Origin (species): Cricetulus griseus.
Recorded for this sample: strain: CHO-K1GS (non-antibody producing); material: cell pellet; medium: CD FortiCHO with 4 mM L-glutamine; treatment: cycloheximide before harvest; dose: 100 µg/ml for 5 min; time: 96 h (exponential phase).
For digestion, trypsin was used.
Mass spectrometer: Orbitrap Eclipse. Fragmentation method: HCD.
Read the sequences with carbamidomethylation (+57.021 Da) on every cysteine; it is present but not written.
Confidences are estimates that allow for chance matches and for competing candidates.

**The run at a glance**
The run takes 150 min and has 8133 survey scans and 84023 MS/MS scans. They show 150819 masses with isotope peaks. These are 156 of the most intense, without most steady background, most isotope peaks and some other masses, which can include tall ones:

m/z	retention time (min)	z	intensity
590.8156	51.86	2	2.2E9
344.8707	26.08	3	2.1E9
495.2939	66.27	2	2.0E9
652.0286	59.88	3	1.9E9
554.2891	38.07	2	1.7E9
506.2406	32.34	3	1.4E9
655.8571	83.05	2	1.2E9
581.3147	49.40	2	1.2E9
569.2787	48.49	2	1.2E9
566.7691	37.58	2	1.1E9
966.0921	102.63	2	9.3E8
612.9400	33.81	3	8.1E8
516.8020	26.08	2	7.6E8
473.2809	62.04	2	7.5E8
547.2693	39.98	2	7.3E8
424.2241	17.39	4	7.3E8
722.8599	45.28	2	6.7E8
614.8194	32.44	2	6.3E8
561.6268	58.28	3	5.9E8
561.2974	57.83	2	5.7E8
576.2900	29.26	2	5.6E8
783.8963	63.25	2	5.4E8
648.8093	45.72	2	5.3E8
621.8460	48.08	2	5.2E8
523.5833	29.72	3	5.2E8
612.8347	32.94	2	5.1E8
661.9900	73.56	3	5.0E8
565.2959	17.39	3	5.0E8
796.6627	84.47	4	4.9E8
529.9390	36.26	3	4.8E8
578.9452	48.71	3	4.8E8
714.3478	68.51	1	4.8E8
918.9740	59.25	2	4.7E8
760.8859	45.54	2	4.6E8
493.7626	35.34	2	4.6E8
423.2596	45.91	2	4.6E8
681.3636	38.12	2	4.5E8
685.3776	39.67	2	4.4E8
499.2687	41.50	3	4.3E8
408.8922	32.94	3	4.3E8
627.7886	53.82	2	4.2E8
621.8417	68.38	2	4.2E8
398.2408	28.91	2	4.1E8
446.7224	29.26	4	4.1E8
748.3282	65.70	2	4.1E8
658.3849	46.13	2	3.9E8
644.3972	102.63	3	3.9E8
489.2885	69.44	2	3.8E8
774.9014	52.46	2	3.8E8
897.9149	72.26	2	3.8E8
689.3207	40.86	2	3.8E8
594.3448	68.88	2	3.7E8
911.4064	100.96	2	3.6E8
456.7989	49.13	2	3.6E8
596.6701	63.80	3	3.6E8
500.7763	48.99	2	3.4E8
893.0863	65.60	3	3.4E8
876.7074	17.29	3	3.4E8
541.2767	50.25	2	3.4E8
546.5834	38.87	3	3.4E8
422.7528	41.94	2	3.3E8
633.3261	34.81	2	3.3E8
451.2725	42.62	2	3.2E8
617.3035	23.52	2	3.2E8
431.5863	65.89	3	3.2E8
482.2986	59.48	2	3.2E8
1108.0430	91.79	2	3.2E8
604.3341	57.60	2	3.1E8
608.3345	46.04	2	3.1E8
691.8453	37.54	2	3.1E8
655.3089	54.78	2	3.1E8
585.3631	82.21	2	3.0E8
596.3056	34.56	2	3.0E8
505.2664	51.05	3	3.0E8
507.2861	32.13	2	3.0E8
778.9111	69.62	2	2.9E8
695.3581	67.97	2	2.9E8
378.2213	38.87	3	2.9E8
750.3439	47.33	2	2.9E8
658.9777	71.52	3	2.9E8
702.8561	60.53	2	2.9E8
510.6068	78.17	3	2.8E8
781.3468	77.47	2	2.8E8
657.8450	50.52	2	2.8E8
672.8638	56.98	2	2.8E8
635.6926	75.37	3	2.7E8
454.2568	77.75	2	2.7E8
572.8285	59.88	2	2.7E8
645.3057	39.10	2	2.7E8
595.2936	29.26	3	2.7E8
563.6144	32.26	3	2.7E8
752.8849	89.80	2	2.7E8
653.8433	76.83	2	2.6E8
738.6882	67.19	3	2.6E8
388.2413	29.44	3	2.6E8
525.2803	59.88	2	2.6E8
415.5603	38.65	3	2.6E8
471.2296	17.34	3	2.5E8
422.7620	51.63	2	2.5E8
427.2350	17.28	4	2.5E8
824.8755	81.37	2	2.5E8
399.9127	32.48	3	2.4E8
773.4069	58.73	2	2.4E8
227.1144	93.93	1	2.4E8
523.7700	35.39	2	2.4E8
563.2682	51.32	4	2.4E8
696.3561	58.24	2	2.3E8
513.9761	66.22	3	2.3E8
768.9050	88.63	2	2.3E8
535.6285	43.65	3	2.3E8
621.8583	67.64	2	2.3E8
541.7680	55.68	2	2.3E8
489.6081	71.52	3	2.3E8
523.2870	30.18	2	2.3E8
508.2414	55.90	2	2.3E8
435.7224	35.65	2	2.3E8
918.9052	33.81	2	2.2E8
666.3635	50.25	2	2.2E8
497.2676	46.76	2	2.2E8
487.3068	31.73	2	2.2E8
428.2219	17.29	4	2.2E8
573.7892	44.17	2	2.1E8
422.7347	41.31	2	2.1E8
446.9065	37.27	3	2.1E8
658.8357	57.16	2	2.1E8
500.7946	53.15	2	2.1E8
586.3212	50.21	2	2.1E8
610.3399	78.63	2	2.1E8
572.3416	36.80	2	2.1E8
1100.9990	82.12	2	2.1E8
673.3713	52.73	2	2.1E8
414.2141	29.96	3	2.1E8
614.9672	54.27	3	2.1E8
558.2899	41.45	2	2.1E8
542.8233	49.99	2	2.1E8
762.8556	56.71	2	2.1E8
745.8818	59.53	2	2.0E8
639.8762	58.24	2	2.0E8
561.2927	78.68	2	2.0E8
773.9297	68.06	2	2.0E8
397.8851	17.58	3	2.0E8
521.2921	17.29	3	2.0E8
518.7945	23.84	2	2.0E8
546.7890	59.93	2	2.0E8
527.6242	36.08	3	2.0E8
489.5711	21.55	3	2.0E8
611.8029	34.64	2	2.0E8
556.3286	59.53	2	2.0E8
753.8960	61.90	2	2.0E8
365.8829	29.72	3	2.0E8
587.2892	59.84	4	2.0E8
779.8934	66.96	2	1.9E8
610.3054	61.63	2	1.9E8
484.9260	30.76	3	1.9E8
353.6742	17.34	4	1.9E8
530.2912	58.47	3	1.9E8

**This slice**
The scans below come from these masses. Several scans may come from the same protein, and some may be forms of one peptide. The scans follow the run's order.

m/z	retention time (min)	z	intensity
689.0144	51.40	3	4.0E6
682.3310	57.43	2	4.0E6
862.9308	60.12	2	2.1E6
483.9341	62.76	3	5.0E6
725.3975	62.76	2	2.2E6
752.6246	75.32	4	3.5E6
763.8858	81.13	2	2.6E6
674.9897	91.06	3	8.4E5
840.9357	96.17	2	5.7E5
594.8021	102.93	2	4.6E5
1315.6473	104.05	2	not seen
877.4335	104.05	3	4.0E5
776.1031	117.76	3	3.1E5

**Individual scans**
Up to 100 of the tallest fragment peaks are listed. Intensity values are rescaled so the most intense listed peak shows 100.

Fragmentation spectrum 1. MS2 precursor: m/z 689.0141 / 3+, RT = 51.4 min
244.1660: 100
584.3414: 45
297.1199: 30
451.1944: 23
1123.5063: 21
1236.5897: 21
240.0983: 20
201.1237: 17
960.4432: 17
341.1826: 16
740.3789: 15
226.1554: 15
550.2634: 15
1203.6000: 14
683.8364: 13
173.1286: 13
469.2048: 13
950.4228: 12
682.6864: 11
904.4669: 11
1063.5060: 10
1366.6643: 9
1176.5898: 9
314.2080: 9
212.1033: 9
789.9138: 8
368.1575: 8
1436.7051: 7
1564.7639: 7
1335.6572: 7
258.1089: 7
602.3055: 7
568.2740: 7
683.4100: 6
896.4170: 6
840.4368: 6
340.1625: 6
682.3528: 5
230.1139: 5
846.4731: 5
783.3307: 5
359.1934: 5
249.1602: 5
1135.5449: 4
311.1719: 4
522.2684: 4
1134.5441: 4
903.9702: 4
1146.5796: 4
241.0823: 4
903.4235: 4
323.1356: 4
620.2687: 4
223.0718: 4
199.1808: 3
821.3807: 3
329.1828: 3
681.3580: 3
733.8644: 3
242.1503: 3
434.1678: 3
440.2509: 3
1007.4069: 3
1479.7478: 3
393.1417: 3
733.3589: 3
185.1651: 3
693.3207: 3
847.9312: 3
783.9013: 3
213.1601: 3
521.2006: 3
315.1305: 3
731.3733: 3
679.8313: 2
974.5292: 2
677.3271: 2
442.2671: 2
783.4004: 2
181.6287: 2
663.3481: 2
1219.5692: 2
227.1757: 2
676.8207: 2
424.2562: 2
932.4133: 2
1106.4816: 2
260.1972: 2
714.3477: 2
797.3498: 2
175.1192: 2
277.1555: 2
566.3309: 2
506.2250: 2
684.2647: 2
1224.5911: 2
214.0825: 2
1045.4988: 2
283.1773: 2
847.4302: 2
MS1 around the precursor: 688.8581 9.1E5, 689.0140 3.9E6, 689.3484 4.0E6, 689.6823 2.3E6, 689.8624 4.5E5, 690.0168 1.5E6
Peak labels:
244.1660	y2 +PK
359.1934	y3 +D
584.3414	y5 +PK
683.4100	y6 +V
846.4731	y7 +Y
974.5292	y8 +Q
1146.5796	y10 +GD
1203.6000	y11 +G
602.3055	y11²⁺
1366.6643	y12 +Y
683.8364	y12²⁺
1479.7478	y13 +L
740.3789	y13²⁺
789.9138	y14²⁺ +V
840.4368	y15²⁺ +T
904.4669	y17²⁺ +GA
258.1089	b2 +EQ
315.1305	b3 +G
1219.5692	b12
226.1554	y2-H2O
341.1826	y3-H2O
566.3309	y5-H2O
731.3733	y13-H2O²⁺
240.0983	b2-H2O
241.0823	b2-NH3
297.1199	b3-H2O
368.1575	b4-H2O
469.2048	b5-H2O
568.2740	b6-H2O
681.3580	b7-H2O
230.1139	a2
173.1286	internal TV-CO
185.1651	internal VL-CO
201.1237	internal TV
213.1601	internal VL
249.1602	internal LY-CO
277.1555	internal LY
314.2080	internal TVL
329.1828	internal GATV
393.1417	internal YGGD
440.2509	internal VPKD
506.2250	internal DQYV
Ranked matches:
1) EQGATVLYGGDQYVPKDPK (prob. 0.99)

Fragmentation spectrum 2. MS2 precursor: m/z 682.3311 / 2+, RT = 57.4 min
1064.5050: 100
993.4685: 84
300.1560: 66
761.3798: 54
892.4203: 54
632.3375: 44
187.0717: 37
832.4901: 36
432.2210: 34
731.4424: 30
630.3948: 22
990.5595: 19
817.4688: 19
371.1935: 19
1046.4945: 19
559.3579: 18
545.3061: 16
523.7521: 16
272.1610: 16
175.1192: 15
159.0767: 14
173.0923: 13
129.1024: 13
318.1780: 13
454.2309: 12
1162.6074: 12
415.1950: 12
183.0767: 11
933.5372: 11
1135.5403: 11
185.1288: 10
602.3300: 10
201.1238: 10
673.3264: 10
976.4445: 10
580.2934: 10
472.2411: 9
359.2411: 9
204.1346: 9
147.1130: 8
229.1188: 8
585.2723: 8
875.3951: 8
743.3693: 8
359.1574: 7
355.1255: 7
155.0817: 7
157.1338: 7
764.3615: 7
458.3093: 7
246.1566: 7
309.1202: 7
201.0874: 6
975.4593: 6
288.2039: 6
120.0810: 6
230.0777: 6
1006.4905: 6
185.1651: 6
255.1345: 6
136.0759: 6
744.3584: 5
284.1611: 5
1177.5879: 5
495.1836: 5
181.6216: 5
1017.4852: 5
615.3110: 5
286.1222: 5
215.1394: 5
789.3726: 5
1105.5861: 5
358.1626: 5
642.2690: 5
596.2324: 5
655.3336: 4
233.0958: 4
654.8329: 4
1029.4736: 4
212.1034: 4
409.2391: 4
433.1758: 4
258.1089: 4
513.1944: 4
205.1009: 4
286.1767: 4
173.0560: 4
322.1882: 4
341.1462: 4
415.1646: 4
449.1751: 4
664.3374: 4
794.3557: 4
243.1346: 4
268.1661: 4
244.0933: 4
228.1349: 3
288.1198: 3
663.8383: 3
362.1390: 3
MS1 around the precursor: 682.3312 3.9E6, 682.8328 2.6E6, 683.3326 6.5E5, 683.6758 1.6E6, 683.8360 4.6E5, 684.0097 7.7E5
Peak labels:
147.1130	y1 +K
204.1346	y2 +G
318.1780	y3 +N
432.2210	y4 +N
545.3061	y5 +I
632.3375	y6 +S
761.3798	y7 +E
892.4203	y8 +M
993.4685	y9 +T
1064.5050	y10 +A
1177.5879	y11 +I
187.0717	b2 +DA
300.1560	b3 +I
371.1935	b4 +A
472.2411	b5 +T
129.1024	y1-H2O
415.1950	y4-NH3
615.3110	y6-NH3
743.3693	y7-H2O
744.3584	y7-NH3
875.3951	y8-NH3
975.4593	y9-H2O
976.4445	y9-NH3
523.7521	y10-H2O²⁺
580.2934	y11-H2O²⁺
454.2309	b5-H2O
585.2723	b6-H2O
159.0767	a2
272.1610	a3
673.3264	precursor-H2O²⁺
155.0817	internal AT-H2O
157.1338	internal AI-CO
173.0923	internal AT
185.1288	internal AI
201.1238	internal SI
205.1009	internal TM-CO
228.1349	internal IN
233.0958	internal TM
268.1661	internal IAT-H2O
286.1767	internal IAT
362.1390	internal TME
433.1758	internal ATME
Ranked matches:
1) DAIATMESINNGK (prob. 0.99)

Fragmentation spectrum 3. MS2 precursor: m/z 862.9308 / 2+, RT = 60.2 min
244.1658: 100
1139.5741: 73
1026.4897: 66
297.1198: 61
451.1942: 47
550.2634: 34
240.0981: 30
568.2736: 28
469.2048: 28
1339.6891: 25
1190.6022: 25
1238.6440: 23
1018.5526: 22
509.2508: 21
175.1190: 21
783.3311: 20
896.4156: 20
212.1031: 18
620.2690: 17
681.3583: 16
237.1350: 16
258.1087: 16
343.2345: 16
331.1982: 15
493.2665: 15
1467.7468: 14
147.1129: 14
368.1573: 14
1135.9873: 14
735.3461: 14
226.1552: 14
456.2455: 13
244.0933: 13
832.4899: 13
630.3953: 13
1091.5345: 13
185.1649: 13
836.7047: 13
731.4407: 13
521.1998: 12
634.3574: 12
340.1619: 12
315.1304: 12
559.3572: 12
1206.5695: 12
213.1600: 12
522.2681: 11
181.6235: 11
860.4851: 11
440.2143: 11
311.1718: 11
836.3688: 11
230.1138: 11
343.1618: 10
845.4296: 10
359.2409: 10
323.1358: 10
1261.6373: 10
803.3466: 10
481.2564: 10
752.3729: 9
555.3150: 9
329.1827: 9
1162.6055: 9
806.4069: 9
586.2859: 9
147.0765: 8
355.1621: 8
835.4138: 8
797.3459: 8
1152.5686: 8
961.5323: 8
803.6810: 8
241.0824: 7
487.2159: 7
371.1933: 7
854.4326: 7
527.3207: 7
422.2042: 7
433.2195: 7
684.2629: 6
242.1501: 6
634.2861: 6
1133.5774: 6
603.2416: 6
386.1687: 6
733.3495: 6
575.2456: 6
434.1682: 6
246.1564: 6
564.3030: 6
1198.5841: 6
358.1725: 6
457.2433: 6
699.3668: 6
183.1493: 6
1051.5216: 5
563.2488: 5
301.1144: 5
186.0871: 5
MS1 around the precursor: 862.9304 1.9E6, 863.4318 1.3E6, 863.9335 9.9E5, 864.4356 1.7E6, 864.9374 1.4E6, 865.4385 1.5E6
Relative to scan 1, the neutral mass is about 340.17 Da lighter. Recurring here: scan 1's b2, b3 and y2. Shifted by that mass: scan 1's y6 to 343.2345 (y3 here), y8 to 634.3574 (y5 here), y10 to 806.4069 (y7 here), y12 to 1026.4897 (y9 here), y13 to 1139.5741 (y10 here).
Peak labels:
147.1129	y1 +K
244.1658	y2 +P
343.2345	y3 +V
634.3574	y5 +QY
806.4069	y7 +GD
1026.4897	y9 +YG
1139.5741	y10 +L
1238.6440	y11 +V
1339.6891	y12 +T
1467.7468	y14 +GA
258.1087	b2 +EQ
315.1304	b3 +G
386.1687	b4 +A
487.2159	b5 +T
586.2859	b6 +V
699.3668	b7 +L
226.1552	y2-H2O
240.0981	b2-H2O
241.0824	b2-NH3
297.1198	b3-H2O
368.1573	b4-H2O
469.2048	b5-H2O
568.2736	b6-H2O
681.3583	b7-H2O
230.1138	a2
358.1725	a4
185.1649	internal VL-CO
186.0871	internal QG
213.1600	internal VL
244.0933	internal DQ
301.1144	internal GDQ
329.1827	internal GATV
Ranked matches:
1) EQGATVLYGGDQYVPK (prob. 0.99)

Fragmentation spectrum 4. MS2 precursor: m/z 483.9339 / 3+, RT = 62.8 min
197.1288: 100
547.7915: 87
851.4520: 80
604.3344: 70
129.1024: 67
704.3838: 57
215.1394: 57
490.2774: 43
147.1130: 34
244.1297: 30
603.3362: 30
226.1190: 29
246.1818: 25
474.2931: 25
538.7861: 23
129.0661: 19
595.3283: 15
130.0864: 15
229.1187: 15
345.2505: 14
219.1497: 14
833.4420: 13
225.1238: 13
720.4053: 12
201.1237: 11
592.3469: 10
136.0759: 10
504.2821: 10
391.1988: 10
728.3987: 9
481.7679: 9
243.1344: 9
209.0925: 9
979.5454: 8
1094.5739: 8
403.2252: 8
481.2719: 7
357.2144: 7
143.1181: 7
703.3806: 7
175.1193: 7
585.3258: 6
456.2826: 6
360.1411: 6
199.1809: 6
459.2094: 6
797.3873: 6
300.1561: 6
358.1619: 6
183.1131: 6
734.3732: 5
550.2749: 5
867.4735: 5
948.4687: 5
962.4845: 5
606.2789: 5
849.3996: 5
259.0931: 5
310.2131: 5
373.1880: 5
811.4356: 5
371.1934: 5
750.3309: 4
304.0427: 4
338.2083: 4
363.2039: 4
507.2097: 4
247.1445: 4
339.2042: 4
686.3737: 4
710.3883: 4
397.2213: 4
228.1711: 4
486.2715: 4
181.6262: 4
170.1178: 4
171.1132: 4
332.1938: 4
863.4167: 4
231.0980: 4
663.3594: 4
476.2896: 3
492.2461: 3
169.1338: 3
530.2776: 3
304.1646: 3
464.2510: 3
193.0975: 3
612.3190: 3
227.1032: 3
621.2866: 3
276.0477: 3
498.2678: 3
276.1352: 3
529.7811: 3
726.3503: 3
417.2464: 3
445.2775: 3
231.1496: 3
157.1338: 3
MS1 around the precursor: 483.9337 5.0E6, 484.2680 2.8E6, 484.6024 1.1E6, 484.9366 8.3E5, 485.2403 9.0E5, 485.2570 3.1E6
Peak labels:
147.1130	y1 +K
246.1818	y2 +V
345.2505	y3 +V
474.2931	y4 +E
603.3362	y5 +E
704.3838	y6 +T
851.4520	y7 +F
979.5454	y8 +K
490.2774	y8²⁺
1094.5739	y9 +D
547.7915	y9²⁺
604.3344	y10²⁺ +I
403.2252	y10³⁺
243.1344	b2 +EI
129.1024	y1-H2O
130.0864	y1-NH3
228.1711	y2-H2O
456.2826	y4-H2O
585.3258	y5-H2O
686.3737	y6-H2O
833.4420	y7-H2O
481.2719	y8-H2O²⁺
481.7679	y8-NH3²⁺
538.7861	y9-H2O²⁺
595.3283	y10-H2O²⁺
225.1238	b2-H2O
338.2083	b3-H2O
728.3987	b6-H2O
215.1394	a2
201.1237	internal ID-CO
229.1187	internal ID
231.0980	internal TE
244.1297	internal DK
259.0931	internal EE
357.2144	internal IDK
358.1619	internal EEV
360.1411	internal TEE
391.1988	internal DKF
459.2094	internal TEEV
492.2461	internal DKFT
504.2821	internal IDKF
507.2097	internal FTEE
Ranked matches:
1) EIIDKFTEEVVK (prob. 0.99)

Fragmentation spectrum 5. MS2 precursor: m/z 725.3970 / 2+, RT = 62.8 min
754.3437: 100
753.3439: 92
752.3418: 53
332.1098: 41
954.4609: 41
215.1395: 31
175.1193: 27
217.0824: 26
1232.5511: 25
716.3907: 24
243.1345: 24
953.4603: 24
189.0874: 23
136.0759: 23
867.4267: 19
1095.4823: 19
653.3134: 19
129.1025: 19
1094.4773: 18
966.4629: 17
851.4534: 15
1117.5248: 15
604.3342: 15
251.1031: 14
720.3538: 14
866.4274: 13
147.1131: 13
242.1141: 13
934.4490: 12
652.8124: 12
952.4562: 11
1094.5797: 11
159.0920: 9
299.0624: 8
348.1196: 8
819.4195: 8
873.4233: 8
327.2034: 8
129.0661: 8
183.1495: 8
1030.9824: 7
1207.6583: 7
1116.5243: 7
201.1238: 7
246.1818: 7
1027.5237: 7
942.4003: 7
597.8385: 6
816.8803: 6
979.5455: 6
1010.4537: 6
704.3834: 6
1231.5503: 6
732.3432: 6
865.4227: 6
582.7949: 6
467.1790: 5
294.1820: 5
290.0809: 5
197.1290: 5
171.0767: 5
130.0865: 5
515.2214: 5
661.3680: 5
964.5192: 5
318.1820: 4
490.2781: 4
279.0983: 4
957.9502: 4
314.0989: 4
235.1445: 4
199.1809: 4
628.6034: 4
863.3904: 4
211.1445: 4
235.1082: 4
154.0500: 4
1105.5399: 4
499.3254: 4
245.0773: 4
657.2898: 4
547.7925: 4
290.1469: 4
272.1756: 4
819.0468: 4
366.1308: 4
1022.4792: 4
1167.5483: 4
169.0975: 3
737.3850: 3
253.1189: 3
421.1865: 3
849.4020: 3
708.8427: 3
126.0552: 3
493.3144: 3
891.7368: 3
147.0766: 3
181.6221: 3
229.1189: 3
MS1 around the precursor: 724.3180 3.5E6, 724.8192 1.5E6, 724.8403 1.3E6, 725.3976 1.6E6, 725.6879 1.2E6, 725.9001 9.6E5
Same neutral mass as scan 4, at another charge and at about the same time. Shared peaks include that scan's y2, y6, y7, y8, y8²⁺, y9, y9²⁺ and y10²⁺.
Peak labels:
147.1131	y1 +K
246.1818	y2 +V
704.3834	y6
851.4534	y7 +F
979.5455	y8 +K
490.2781	y8²⁺
1094.5797	y9 +D
547.7925	y9²⁺
1207.6583	y10 +I
604.3342	y10²⁺
243.1345	b2 +EI
1105.5399	b9
129.1025	y1-H2O
130.0865	y1-NH3
215.1395	a2
716.3907	precursor-H2O²⁺
Ranked matches:
1) EIIDKFTEEVVK (prob. 0.99)
Probable second peptide in the scan: SEDYSLPAYMDR, charge 2, m/z 723.82; its peaks: y1 175.1193, b2 217.0824, y2 290.1469, b3 332.1098, y3 421.1865, y6 752.3418, y7 865.4227, y8 952.4562

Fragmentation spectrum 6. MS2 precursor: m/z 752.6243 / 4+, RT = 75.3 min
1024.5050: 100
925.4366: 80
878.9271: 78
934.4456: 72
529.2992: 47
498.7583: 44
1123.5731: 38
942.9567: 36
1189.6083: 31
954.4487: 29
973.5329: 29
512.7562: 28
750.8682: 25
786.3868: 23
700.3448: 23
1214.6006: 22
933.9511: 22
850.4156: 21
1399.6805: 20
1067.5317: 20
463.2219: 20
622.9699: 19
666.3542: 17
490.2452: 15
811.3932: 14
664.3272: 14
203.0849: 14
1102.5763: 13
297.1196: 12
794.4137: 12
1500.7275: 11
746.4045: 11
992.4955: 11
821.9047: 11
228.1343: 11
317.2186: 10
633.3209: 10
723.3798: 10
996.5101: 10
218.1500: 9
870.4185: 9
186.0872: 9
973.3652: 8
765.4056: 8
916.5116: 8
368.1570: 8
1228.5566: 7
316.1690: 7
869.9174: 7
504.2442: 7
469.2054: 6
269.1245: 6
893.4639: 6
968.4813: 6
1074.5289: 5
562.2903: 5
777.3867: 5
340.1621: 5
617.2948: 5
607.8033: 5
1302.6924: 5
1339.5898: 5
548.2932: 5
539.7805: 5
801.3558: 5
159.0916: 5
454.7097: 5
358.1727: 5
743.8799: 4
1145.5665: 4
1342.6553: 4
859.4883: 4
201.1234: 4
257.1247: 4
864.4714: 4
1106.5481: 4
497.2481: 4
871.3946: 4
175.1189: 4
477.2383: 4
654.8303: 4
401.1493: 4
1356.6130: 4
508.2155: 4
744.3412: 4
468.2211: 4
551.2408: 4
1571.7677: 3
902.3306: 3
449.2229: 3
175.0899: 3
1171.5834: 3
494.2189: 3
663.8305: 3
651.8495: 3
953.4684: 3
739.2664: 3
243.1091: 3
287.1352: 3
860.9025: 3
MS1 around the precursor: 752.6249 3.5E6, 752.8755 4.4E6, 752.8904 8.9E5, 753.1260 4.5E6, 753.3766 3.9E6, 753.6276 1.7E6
Peak labels:
218.1500	y2 +AK
317.2186	y3 +V
529.2992	y5 +PD
666.3542	y6 +H
794.4137	y7 +Q
954.4487	y8 +C
1067.5317	y9 +L
1214.6006	y10 +F
607.8033	y10²⁺
1342.6553	y11 +Q
1399.6805	y12 +G
700.3448	y12²⁺
1500.7275	y13 +T
750.8682	y13²⁺
1571.7677	y14 +A
786.3868	y14²⁺
821.9047	y15²⁺ +A
850.4156	y16²⁺ +G
878.9271	y17²⁺ +G
942.9567	y18²⁺ +Q
992.4955	y19²⁺ +V
494.2189	b5
551.2408	b6 +G
664.3272	b7 +L
811.3932	b8 +F
925.4366	b9 +N
463.2219	b9²⁺
1024.5050	b10 +V
512.7562	b10²⁺
1123.5731	b11 +V
562.2903	b11²⁺
654.8303	b13²⁺ +QG
201.1234	y2-NH3
777.3867	y7-NH3
869.9174	y17-H2O²⁺
870.4185	y17-NH3²⁺
933.9511	y18-H2O²⁺
934.4456	y18-NH3²⁺
454.7097	b9-NH3²⁺
504.2442	b10-NH3²⁺
1106.5481	b11-NH3
996.5101	a10
186.0872	internal QG
228.1343	internal VQ
243.1091	internal QGG
257.1247	internal GGAA
269.1245	internal TGQ-H2O
287.1352	internal TGQ
358.1727	internal ATGQ
Ranked matches:
1) AGMPHGLFNVVQGGAATGQFLCQHPDVAK (prob. 0.99)

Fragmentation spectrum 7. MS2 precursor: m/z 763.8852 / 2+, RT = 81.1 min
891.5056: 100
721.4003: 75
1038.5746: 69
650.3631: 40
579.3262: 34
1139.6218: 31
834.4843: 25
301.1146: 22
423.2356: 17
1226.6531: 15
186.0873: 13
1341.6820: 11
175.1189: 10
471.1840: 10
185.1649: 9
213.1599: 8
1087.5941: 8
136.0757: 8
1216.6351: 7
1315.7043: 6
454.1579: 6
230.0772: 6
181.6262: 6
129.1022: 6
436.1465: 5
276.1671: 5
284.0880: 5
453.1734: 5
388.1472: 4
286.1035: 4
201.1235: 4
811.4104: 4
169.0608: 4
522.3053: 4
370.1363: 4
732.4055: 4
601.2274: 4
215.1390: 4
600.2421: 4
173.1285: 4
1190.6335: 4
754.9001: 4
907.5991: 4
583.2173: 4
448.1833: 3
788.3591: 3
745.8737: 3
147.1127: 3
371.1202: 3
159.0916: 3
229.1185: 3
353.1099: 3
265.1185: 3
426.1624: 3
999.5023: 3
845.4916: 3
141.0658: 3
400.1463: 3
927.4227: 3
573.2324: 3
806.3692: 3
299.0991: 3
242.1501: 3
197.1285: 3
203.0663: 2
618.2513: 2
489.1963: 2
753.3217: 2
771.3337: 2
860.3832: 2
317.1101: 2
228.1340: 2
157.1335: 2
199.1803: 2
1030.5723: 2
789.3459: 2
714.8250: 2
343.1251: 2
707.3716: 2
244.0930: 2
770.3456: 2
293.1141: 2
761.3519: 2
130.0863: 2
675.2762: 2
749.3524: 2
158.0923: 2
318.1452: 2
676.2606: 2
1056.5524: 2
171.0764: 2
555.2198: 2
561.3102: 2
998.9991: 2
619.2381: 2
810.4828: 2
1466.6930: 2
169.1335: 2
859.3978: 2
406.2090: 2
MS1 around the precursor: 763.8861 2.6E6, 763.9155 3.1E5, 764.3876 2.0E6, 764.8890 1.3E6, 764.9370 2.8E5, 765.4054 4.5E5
Peak labels:
175.1189	y1 +R
276.1671	y2 +T
423.2356	y3 +F
522.3053	y4 +V
579.3262	y5 +G
650.3631	y6 +A
721.4003	y7 +A
834.4843	y8 +L
891.5056	y9 +G
1038.5746	y10 +F
1139.6218	y11 +T
1226.6531	y12 +S
1341.6820	y13 +D
186.0873	b2 +AN
301.1146	b3 +D
388.1472	b4 +S
489.1963	b5 +T
806.3692	b8 +FGL
406.2090	y3-NH3
561.3102	y5-H2O
169.0608	b2-NH3
284.0880	b3-NH3
370.1363	b4-H2O
371.1202	b4-NH3
471.1840	b5-H2O
618.2513	b6-H2O
619.2381	b6-NH3
675.2762	b7-H2O
676.2606	b7-NH3
788.3591	b8-H2O
789.3459	b8-NH3
859.3978	b9-H2O
860.3832	b9-NH3
158.0923	a2
203.0663	internal DS
228.1340	internal AGV
230.0772	internal ND
242.1501	internal GLA
299.0991	internal NDS-H2O
317.1101	internal NDS
Ranked matches:
1) ANDSTFGLAAGVFTR (prob. 0.99)

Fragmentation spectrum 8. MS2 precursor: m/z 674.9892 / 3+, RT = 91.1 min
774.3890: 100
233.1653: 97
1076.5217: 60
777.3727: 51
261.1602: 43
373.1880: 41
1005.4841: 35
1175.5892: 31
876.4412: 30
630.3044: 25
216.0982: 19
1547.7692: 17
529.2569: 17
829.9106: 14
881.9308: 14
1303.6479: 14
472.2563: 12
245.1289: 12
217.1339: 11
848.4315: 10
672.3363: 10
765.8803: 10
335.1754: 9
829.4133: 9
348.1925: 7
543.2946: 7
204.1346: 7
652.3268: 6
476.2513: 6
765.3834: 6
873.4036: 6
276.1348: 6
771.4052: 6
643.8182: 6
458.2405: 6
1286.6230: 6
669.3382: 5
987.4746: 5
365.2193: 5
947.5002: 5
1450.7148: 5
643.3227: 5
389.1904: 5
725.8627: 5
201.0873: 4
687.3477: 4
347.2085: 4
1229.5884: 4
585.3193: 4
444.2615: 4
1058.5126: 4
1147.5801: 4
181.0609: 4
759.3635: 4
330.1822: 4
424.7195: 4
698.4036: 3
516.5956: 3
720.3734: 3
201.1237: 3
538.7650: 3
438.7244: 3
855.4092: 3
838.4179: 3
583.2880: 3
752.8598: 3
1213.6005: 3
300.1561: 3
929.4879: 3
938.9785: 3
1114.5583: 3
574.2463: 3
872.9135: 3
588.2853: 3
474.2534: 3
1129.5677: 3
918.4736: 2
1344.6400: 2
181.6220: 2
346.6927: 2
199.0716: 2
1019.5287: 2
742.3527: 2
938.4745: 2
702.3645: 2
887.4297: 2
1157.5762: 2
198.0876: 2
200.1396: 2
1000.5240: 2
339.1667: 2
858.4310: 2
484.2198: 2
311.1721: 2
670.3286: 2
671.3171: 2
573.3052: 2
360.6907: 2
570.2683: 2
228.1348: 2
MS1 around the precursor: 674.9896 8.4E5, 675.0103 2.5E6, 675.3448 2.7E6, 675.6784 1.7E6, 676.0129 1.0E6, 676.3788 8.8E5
Peak labels:
585.3193	y5
698.4036	y6 +L
1114.5583	y10
1229.5884	y11 +D
752.8598	y13²⁺ +FQ
261.1602	b2 +LF
873.4036	b15²⁺
233.1653	a2
Ranked matches:
1) LFEEFQDSDDVLGHIMK (prob. 0.90)
Probable second peptide in the scan: FLSQPFQVAEVFTGHMGK, charge 3, m/z 675.01; its peaks: y2 204.1346, y3 335.1754, b3 348.1925, b4 476.2513, y5 529.2569, b5 573.3052, y6 630.3044, b6 720.3734, y7 777.3727, b7 848.4315, y8 876.4412, b8 947.5002, y9 1005.4841, y10 1076.5217, b10 1147.5801, y11 1175.5892, y12 1303.6479, y13 1450.7148, y14 1547.7692

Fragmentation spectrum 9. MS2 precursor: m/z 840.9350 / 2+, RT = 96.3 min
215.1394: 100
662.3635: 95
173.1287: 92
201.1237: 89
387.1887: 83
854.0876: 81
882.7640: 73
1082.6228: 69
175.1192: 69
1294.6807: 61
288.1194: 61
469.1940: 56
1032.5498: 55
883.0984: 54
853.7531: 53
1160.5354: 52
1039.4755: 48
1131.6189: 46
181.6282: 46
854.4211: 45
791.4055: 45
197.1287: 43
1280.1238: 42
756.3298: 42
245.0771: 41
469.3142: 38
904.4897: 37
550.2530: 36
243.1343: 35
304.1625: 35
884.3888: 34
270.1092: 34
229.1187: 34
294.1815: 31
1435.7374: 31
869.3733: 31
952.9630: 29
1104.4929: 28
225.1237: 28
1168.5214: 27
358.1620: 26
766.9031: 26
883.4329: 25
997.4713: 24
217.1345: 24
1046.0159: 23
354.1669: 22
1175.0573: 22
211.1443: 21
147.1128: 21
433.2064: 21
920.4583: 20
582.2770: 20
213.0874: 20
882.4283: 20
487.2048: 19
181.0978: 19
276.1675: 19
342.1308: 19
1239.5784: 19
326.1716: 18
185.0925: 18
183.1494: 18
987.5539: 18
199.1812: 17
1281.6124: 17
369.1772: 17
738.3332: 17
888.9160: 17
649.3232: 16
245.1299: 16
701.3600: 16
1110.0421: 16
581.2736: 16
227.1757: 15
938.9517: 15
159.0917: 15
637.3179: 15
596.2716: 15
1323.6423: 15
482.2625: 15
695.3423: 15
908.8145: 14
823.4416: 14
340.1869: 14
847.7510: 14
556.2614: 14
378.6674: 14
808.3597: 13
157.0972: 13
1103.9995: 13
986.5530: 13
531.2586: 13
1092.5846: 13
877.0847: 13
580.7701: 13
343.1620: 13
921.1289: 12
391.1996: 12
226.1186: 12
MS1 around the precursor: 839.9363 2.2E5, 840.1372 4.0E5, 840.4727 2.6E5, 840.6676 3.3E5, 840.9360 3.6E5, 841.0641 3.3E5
Peak labels:
175.1192	y1 +R
662.3635	y5
791.4055	y6 +E
904.4897	y7 +L
1032.5498	y8 +Q
1131.6189	y9 +V
1294.6807	y10 +Y
288.1194	b3 +[Acetyl]-STG
387.1887	b4 +V
550.2530	b5 +Y
649.3232	b6 +V
213.0874	b2-H2O
270.1092	b3-H2O
369.1772	b4-H2O
340.1869	internal LEP
391.1996	internal YVQ
Ranked matches:
1) [Acetyl]-STGVYVQLEPLNYR (prob. 0.99)

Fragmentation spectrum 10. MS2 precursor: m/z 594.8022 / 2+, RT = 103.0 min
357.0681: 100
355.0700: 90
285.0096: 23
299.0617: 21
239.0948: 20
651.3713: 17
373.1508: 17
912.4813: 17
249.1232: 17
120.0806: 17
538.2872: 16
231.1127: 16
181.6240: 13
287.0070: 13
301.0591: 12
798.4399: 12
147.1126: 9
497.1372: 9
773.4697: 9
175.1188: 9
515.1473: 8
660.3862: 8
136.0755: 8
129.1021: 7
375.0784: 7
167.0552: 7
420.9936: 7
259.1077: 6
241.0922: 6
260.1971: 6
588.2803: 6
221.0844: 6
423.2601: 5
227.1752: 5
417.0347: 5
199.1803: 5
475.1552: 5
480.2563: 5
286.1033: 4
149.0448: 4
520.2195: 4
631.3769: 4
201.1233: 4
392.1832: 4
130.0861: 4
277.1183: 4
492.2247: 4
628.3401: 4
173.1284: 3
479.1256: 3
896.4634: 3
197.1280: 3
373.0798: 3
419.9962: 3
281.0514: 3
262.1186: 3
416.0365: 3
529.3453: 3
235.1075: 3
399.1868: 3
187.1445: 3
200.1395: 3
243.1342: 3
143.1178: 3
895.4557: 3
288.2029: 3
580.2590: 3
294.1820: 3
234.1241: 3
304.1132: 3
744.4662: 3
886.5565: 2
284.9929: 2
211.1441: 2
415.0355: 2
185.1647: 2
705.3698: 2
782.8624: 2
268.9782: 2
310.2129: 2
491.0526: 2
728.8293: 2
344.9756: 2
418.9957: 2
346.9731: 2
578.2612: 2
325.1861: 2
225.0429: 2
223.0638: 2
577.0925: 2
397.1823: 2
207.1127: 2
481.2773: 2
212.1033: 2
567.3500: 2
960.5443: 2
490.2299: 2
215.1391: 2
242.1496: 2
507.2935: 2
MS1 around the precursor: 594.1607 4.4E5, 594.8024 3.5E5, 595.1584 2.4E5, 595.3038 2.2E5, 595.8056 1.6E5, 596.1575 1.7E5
Peak labels:
147.1126	y1 +K
260.1971	y2 +L
423.2601	y3 +Y
538.2872	y4 +D
651.3713	y5 +L
798.4399	y6 +F
912.4813	y7 +N
277.1183	b2 +EF
129.1021	y1-H2O
130.0861	y1-NH3
895.4557	y7-NH3
259.1077	b2-H2O
373.1508	b3-H2O
520.2195	b4-H2O
249.1232	a2
392.1832	internal LDY
490.2299	internal NFLD
120.0806	Imm-F
136.0755	Imm-Y
Ranked matches:
1) EFNFLDYLK (prob. 0.99)

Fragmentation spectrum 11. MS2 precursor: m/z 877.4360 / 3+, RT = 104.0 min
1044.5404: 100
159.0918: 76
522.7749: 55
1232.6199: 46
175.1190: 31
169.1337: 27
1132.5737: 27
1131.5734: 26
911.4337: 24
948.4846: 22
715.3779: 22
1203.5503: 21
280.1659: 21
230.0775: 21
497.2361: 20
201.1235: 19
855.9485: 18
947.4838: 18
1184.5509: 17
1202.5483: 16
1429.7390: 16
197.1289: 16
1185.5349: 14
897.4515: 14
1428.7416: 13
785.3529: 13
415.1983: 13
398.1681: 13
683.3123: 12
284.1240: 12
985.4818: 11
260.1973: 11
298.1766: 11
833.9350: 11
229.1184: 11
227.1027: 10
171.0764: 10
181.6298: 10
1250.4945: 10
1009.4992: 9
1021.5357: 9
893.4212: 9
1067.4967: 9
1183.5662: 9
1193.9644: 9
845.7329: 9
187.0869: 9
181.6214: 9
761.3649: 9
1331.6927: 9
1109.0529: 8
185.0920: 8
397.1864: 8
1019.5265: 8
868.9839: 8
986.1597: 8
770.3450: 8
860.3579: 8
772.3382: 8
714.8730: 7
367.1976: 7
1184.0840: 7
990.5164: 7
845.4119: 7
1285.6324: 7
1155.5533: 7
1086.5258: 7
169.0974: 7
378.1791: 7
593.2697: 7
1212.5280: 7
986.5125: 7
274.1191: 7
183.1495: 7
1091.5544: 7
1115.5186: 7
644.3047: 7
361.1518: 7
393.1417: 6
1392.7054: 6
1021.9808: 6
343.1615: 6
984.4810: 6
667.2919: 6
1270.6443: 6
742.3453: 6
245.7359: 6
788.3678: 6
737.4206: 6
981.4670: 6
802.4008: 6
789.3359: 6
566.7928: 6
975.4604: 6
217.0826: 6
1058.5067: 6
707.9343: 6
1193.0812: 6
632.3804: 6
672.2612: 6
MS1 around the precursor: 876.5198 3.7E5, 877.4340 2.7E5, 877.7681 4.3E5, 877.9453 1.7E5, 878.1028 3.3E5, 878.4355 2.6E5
Peak labels:
260.1973	y2 +LK
632.3804	y5 +MQL
947.4838	y8 +GEE
1044.5404	y9 +P
522.7749	y9²⁺
1131.5734	y10 +S
1232.6199	y11 +T
1331.6927	y12 +V
1428.7416	y13 +P
714.8730	y13²⁺
229.1184	b2 +EV
415.1983	b3 +W
911.4337	b8
1115.5186	b10 +FG
1202.5483	b11 +S
1193.0812	y22-NH3²⁺
397.1864	b3-H2O
893.4212	b8-H2O
201.1235	a2
169.1337	internal PV-CO
185.0920	internal SP
197.1289	internal PV
227.1027	internal PE
280.1659	internal PVT-H2O
284.1240	internal PEG
298.1766	internal PVT
343.1615	internal TSPG
398.1681	internal PEGN
497.2361	internal PEGNV
644.3047	internal PEGNVF
159.0918	Imm-W
1132.5737	y10 M+1
1203.5503	b11 M+1
1429.7390	y13 M+1
Ranked matches:
1) EVWPEGNVFGSPVTSPGEEMQLLK (prob. 0.99)

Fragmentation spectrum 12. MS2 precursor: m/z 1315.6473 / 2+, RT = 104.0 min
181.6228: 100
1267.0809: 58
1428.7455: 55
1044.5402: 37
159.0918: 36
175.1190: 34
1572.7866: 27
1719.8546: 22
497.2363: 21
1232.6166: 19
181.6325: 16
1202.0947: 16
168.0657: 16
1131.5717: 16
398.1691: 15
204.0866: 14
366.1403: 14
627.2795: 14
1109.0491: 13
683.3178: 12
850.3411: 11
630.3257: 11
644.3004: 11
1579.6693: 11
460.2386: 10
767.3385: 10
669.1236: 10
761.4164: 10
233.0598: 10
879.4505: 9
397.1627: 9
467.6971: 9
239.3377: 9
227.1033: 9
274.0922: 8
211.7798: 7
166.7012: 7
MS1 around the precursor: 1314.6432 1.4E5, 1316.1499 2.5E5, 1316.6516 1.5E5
The same neutral mass as scan 11, in a different charge state and at about the same time. Shared peaks include scan 11's y9, y10, y11 and y13.
Peak labels:
761.4164	y6
1044.5402	y9 +PGE
1131.5717	y10 +S
1232.6166	y11 +T
1428.7455	y13 +PV
1572.7866	y15 +GS
1719.8546	y16 +F
398.1691	internal PEGN
497.2363	internal PEGNV
644.3004	internal PEGNVF
159.0918	Imm-W
Ranked matches:
1) EVWPEGNVFGSPVTSPGEEMQLLK (prob. 0.90)

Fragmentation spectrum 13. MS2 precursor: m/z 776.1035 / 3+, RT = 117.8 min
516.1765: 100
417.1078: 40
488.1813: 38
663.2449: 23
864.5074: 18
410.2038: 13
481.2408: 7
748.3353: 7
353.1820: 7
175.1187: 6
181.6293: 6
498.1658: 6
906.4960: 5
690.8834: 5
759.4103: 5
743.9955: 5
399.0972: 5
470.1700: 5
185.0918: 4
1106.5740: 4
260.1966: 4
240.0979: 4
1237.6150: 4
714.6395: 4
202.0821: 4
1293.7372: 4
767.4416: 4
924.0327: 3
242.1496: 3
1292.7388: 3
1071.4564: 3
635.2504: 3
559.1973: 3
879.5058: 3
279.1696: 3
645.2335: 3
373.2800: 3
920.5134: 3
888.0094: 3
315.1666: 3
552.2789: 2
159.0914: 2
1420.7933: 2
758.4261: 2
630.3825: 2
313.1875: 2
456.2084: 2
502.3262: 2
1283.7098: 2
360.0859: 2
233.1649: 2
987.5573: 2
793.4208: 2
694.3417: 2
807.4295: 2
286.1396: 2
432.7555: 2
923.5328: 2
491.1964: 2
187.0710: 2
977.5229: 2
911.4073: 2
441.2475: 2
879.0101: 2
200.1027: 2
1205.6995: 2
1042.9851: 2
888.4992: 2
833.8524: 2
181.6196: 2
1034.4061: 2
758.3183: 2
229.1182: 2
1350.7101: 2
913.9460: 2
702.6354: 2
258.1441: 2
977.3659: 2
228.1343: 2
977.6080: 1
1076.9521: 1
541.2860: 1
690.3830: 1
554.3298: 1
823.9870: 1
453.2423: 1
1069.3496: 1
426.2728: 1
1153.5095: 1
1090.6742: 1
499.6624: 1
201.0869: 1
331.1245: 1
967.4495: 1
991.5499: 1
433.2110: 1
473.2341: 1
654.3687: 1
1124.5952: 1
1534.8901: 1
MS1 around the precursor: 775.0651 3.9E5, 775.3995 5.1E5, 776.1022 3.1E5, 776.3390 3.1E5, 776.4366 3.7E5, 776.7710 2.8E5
Peak labels:
175.1187	y1 +R
541.2860	y4 +TQH
654.3687	y5 +L
864.5074	y7 +PI
432.7555	y7²⁺
1090.6742	y9 +LL
1205.6995	y10 +D
1292.7388	y11 +S
1420.7933	y12 +Q
823.9870	y14²⁺ +IL
888.0094	y15²⁺ +Q
923.5328	y16²⁺ +A
987.5573	y18²⁺ +GA
240.0979	b2 +[Gln->pyro-Glu]-QQ
353.1820	b3 +L
410.2038	b4 +G
481.2408	b5 +A
552.2789	b6 +A
793.4208	b8 +QI
906.4960	b9 +L
879.0101	y15-H2O²⁺
879.5058	y15-NH3²⁺
888.4992	b9-H2O
453.2423	a5
200.1027	internal GAA
242.1496	internal LGA
313.1875	internal AQI
331.1245	internal QSD
426.2728	internal AQIL
924.0327	y16²⁺ M+1
1293.7372	y11 M+1
Ranked matches:
1) [Gln->pyro-Glu]-QQLGAAQILQSDLLPILTQHR (prob. 0.99)

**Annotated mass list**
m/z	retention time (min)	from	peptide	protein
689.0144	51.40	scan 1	EQGATVLYGGDQYVPKDPK	Aldh9a1
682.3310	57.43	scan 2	DAIATMESINNGK	Aldh9a1
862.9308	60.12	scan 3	EQGATVLYGGDQYVPK	Aldh9a1
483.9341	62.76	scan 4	EIIDKFTEEVVK	Aldh9a1
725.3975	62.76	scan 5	EIIDKFTEEVVK	Aldh9a1
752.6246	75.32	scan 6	AGMPHGLFNVVQGGAATGQFLCQHPDVAK	Aldh9a1
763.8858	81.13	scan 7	ANDSTFGLAAGVFTR	Aldh9a1
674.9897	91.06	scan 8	LFEEFQDSDDVLGHIMK	Protein timeless-like (G3HRN7)
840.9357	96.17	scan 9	[Acetyl]-STGVYVQLEPLNYR	Aldh9a1
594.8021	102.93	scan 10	EFNFLDYLK	Protein timeless-like (G3HRN7)
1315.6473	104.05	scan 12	EVWPEGNVFGSPVTSPGEEMQLLK	Protein timeless-like (G3HRN7)
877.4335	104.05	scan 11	EVWPEGNVFGSPVTSPGEEMQLLK	Protein timeless-like (G3HRN7)
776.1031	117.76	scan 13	[Gln->pyro-Glu]-QQLGAAQILQSDLLPILTQHR	Protein timeless-like (G3HRN7)

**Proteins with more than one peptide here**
- Scans 1, 2, 3, 4, 5, 6, 7 and 9: 7 peptides of 4-trimethylaminobutyraldehyde dehydrogenase (Aldh9a1, A0A8C2N043). These scans cover residues 26-39, 113-125, 223-251, 323-334, 372-390 and 436-450 of its 521 residues.
- Scans 8, 10, 11, 12 and 13: 4 peptides of Protein timeless-like (I79_013483, G3HRN7). These scans cover residues 48-68, 619-642, 682-690 and 894-910 of its 1200 residues.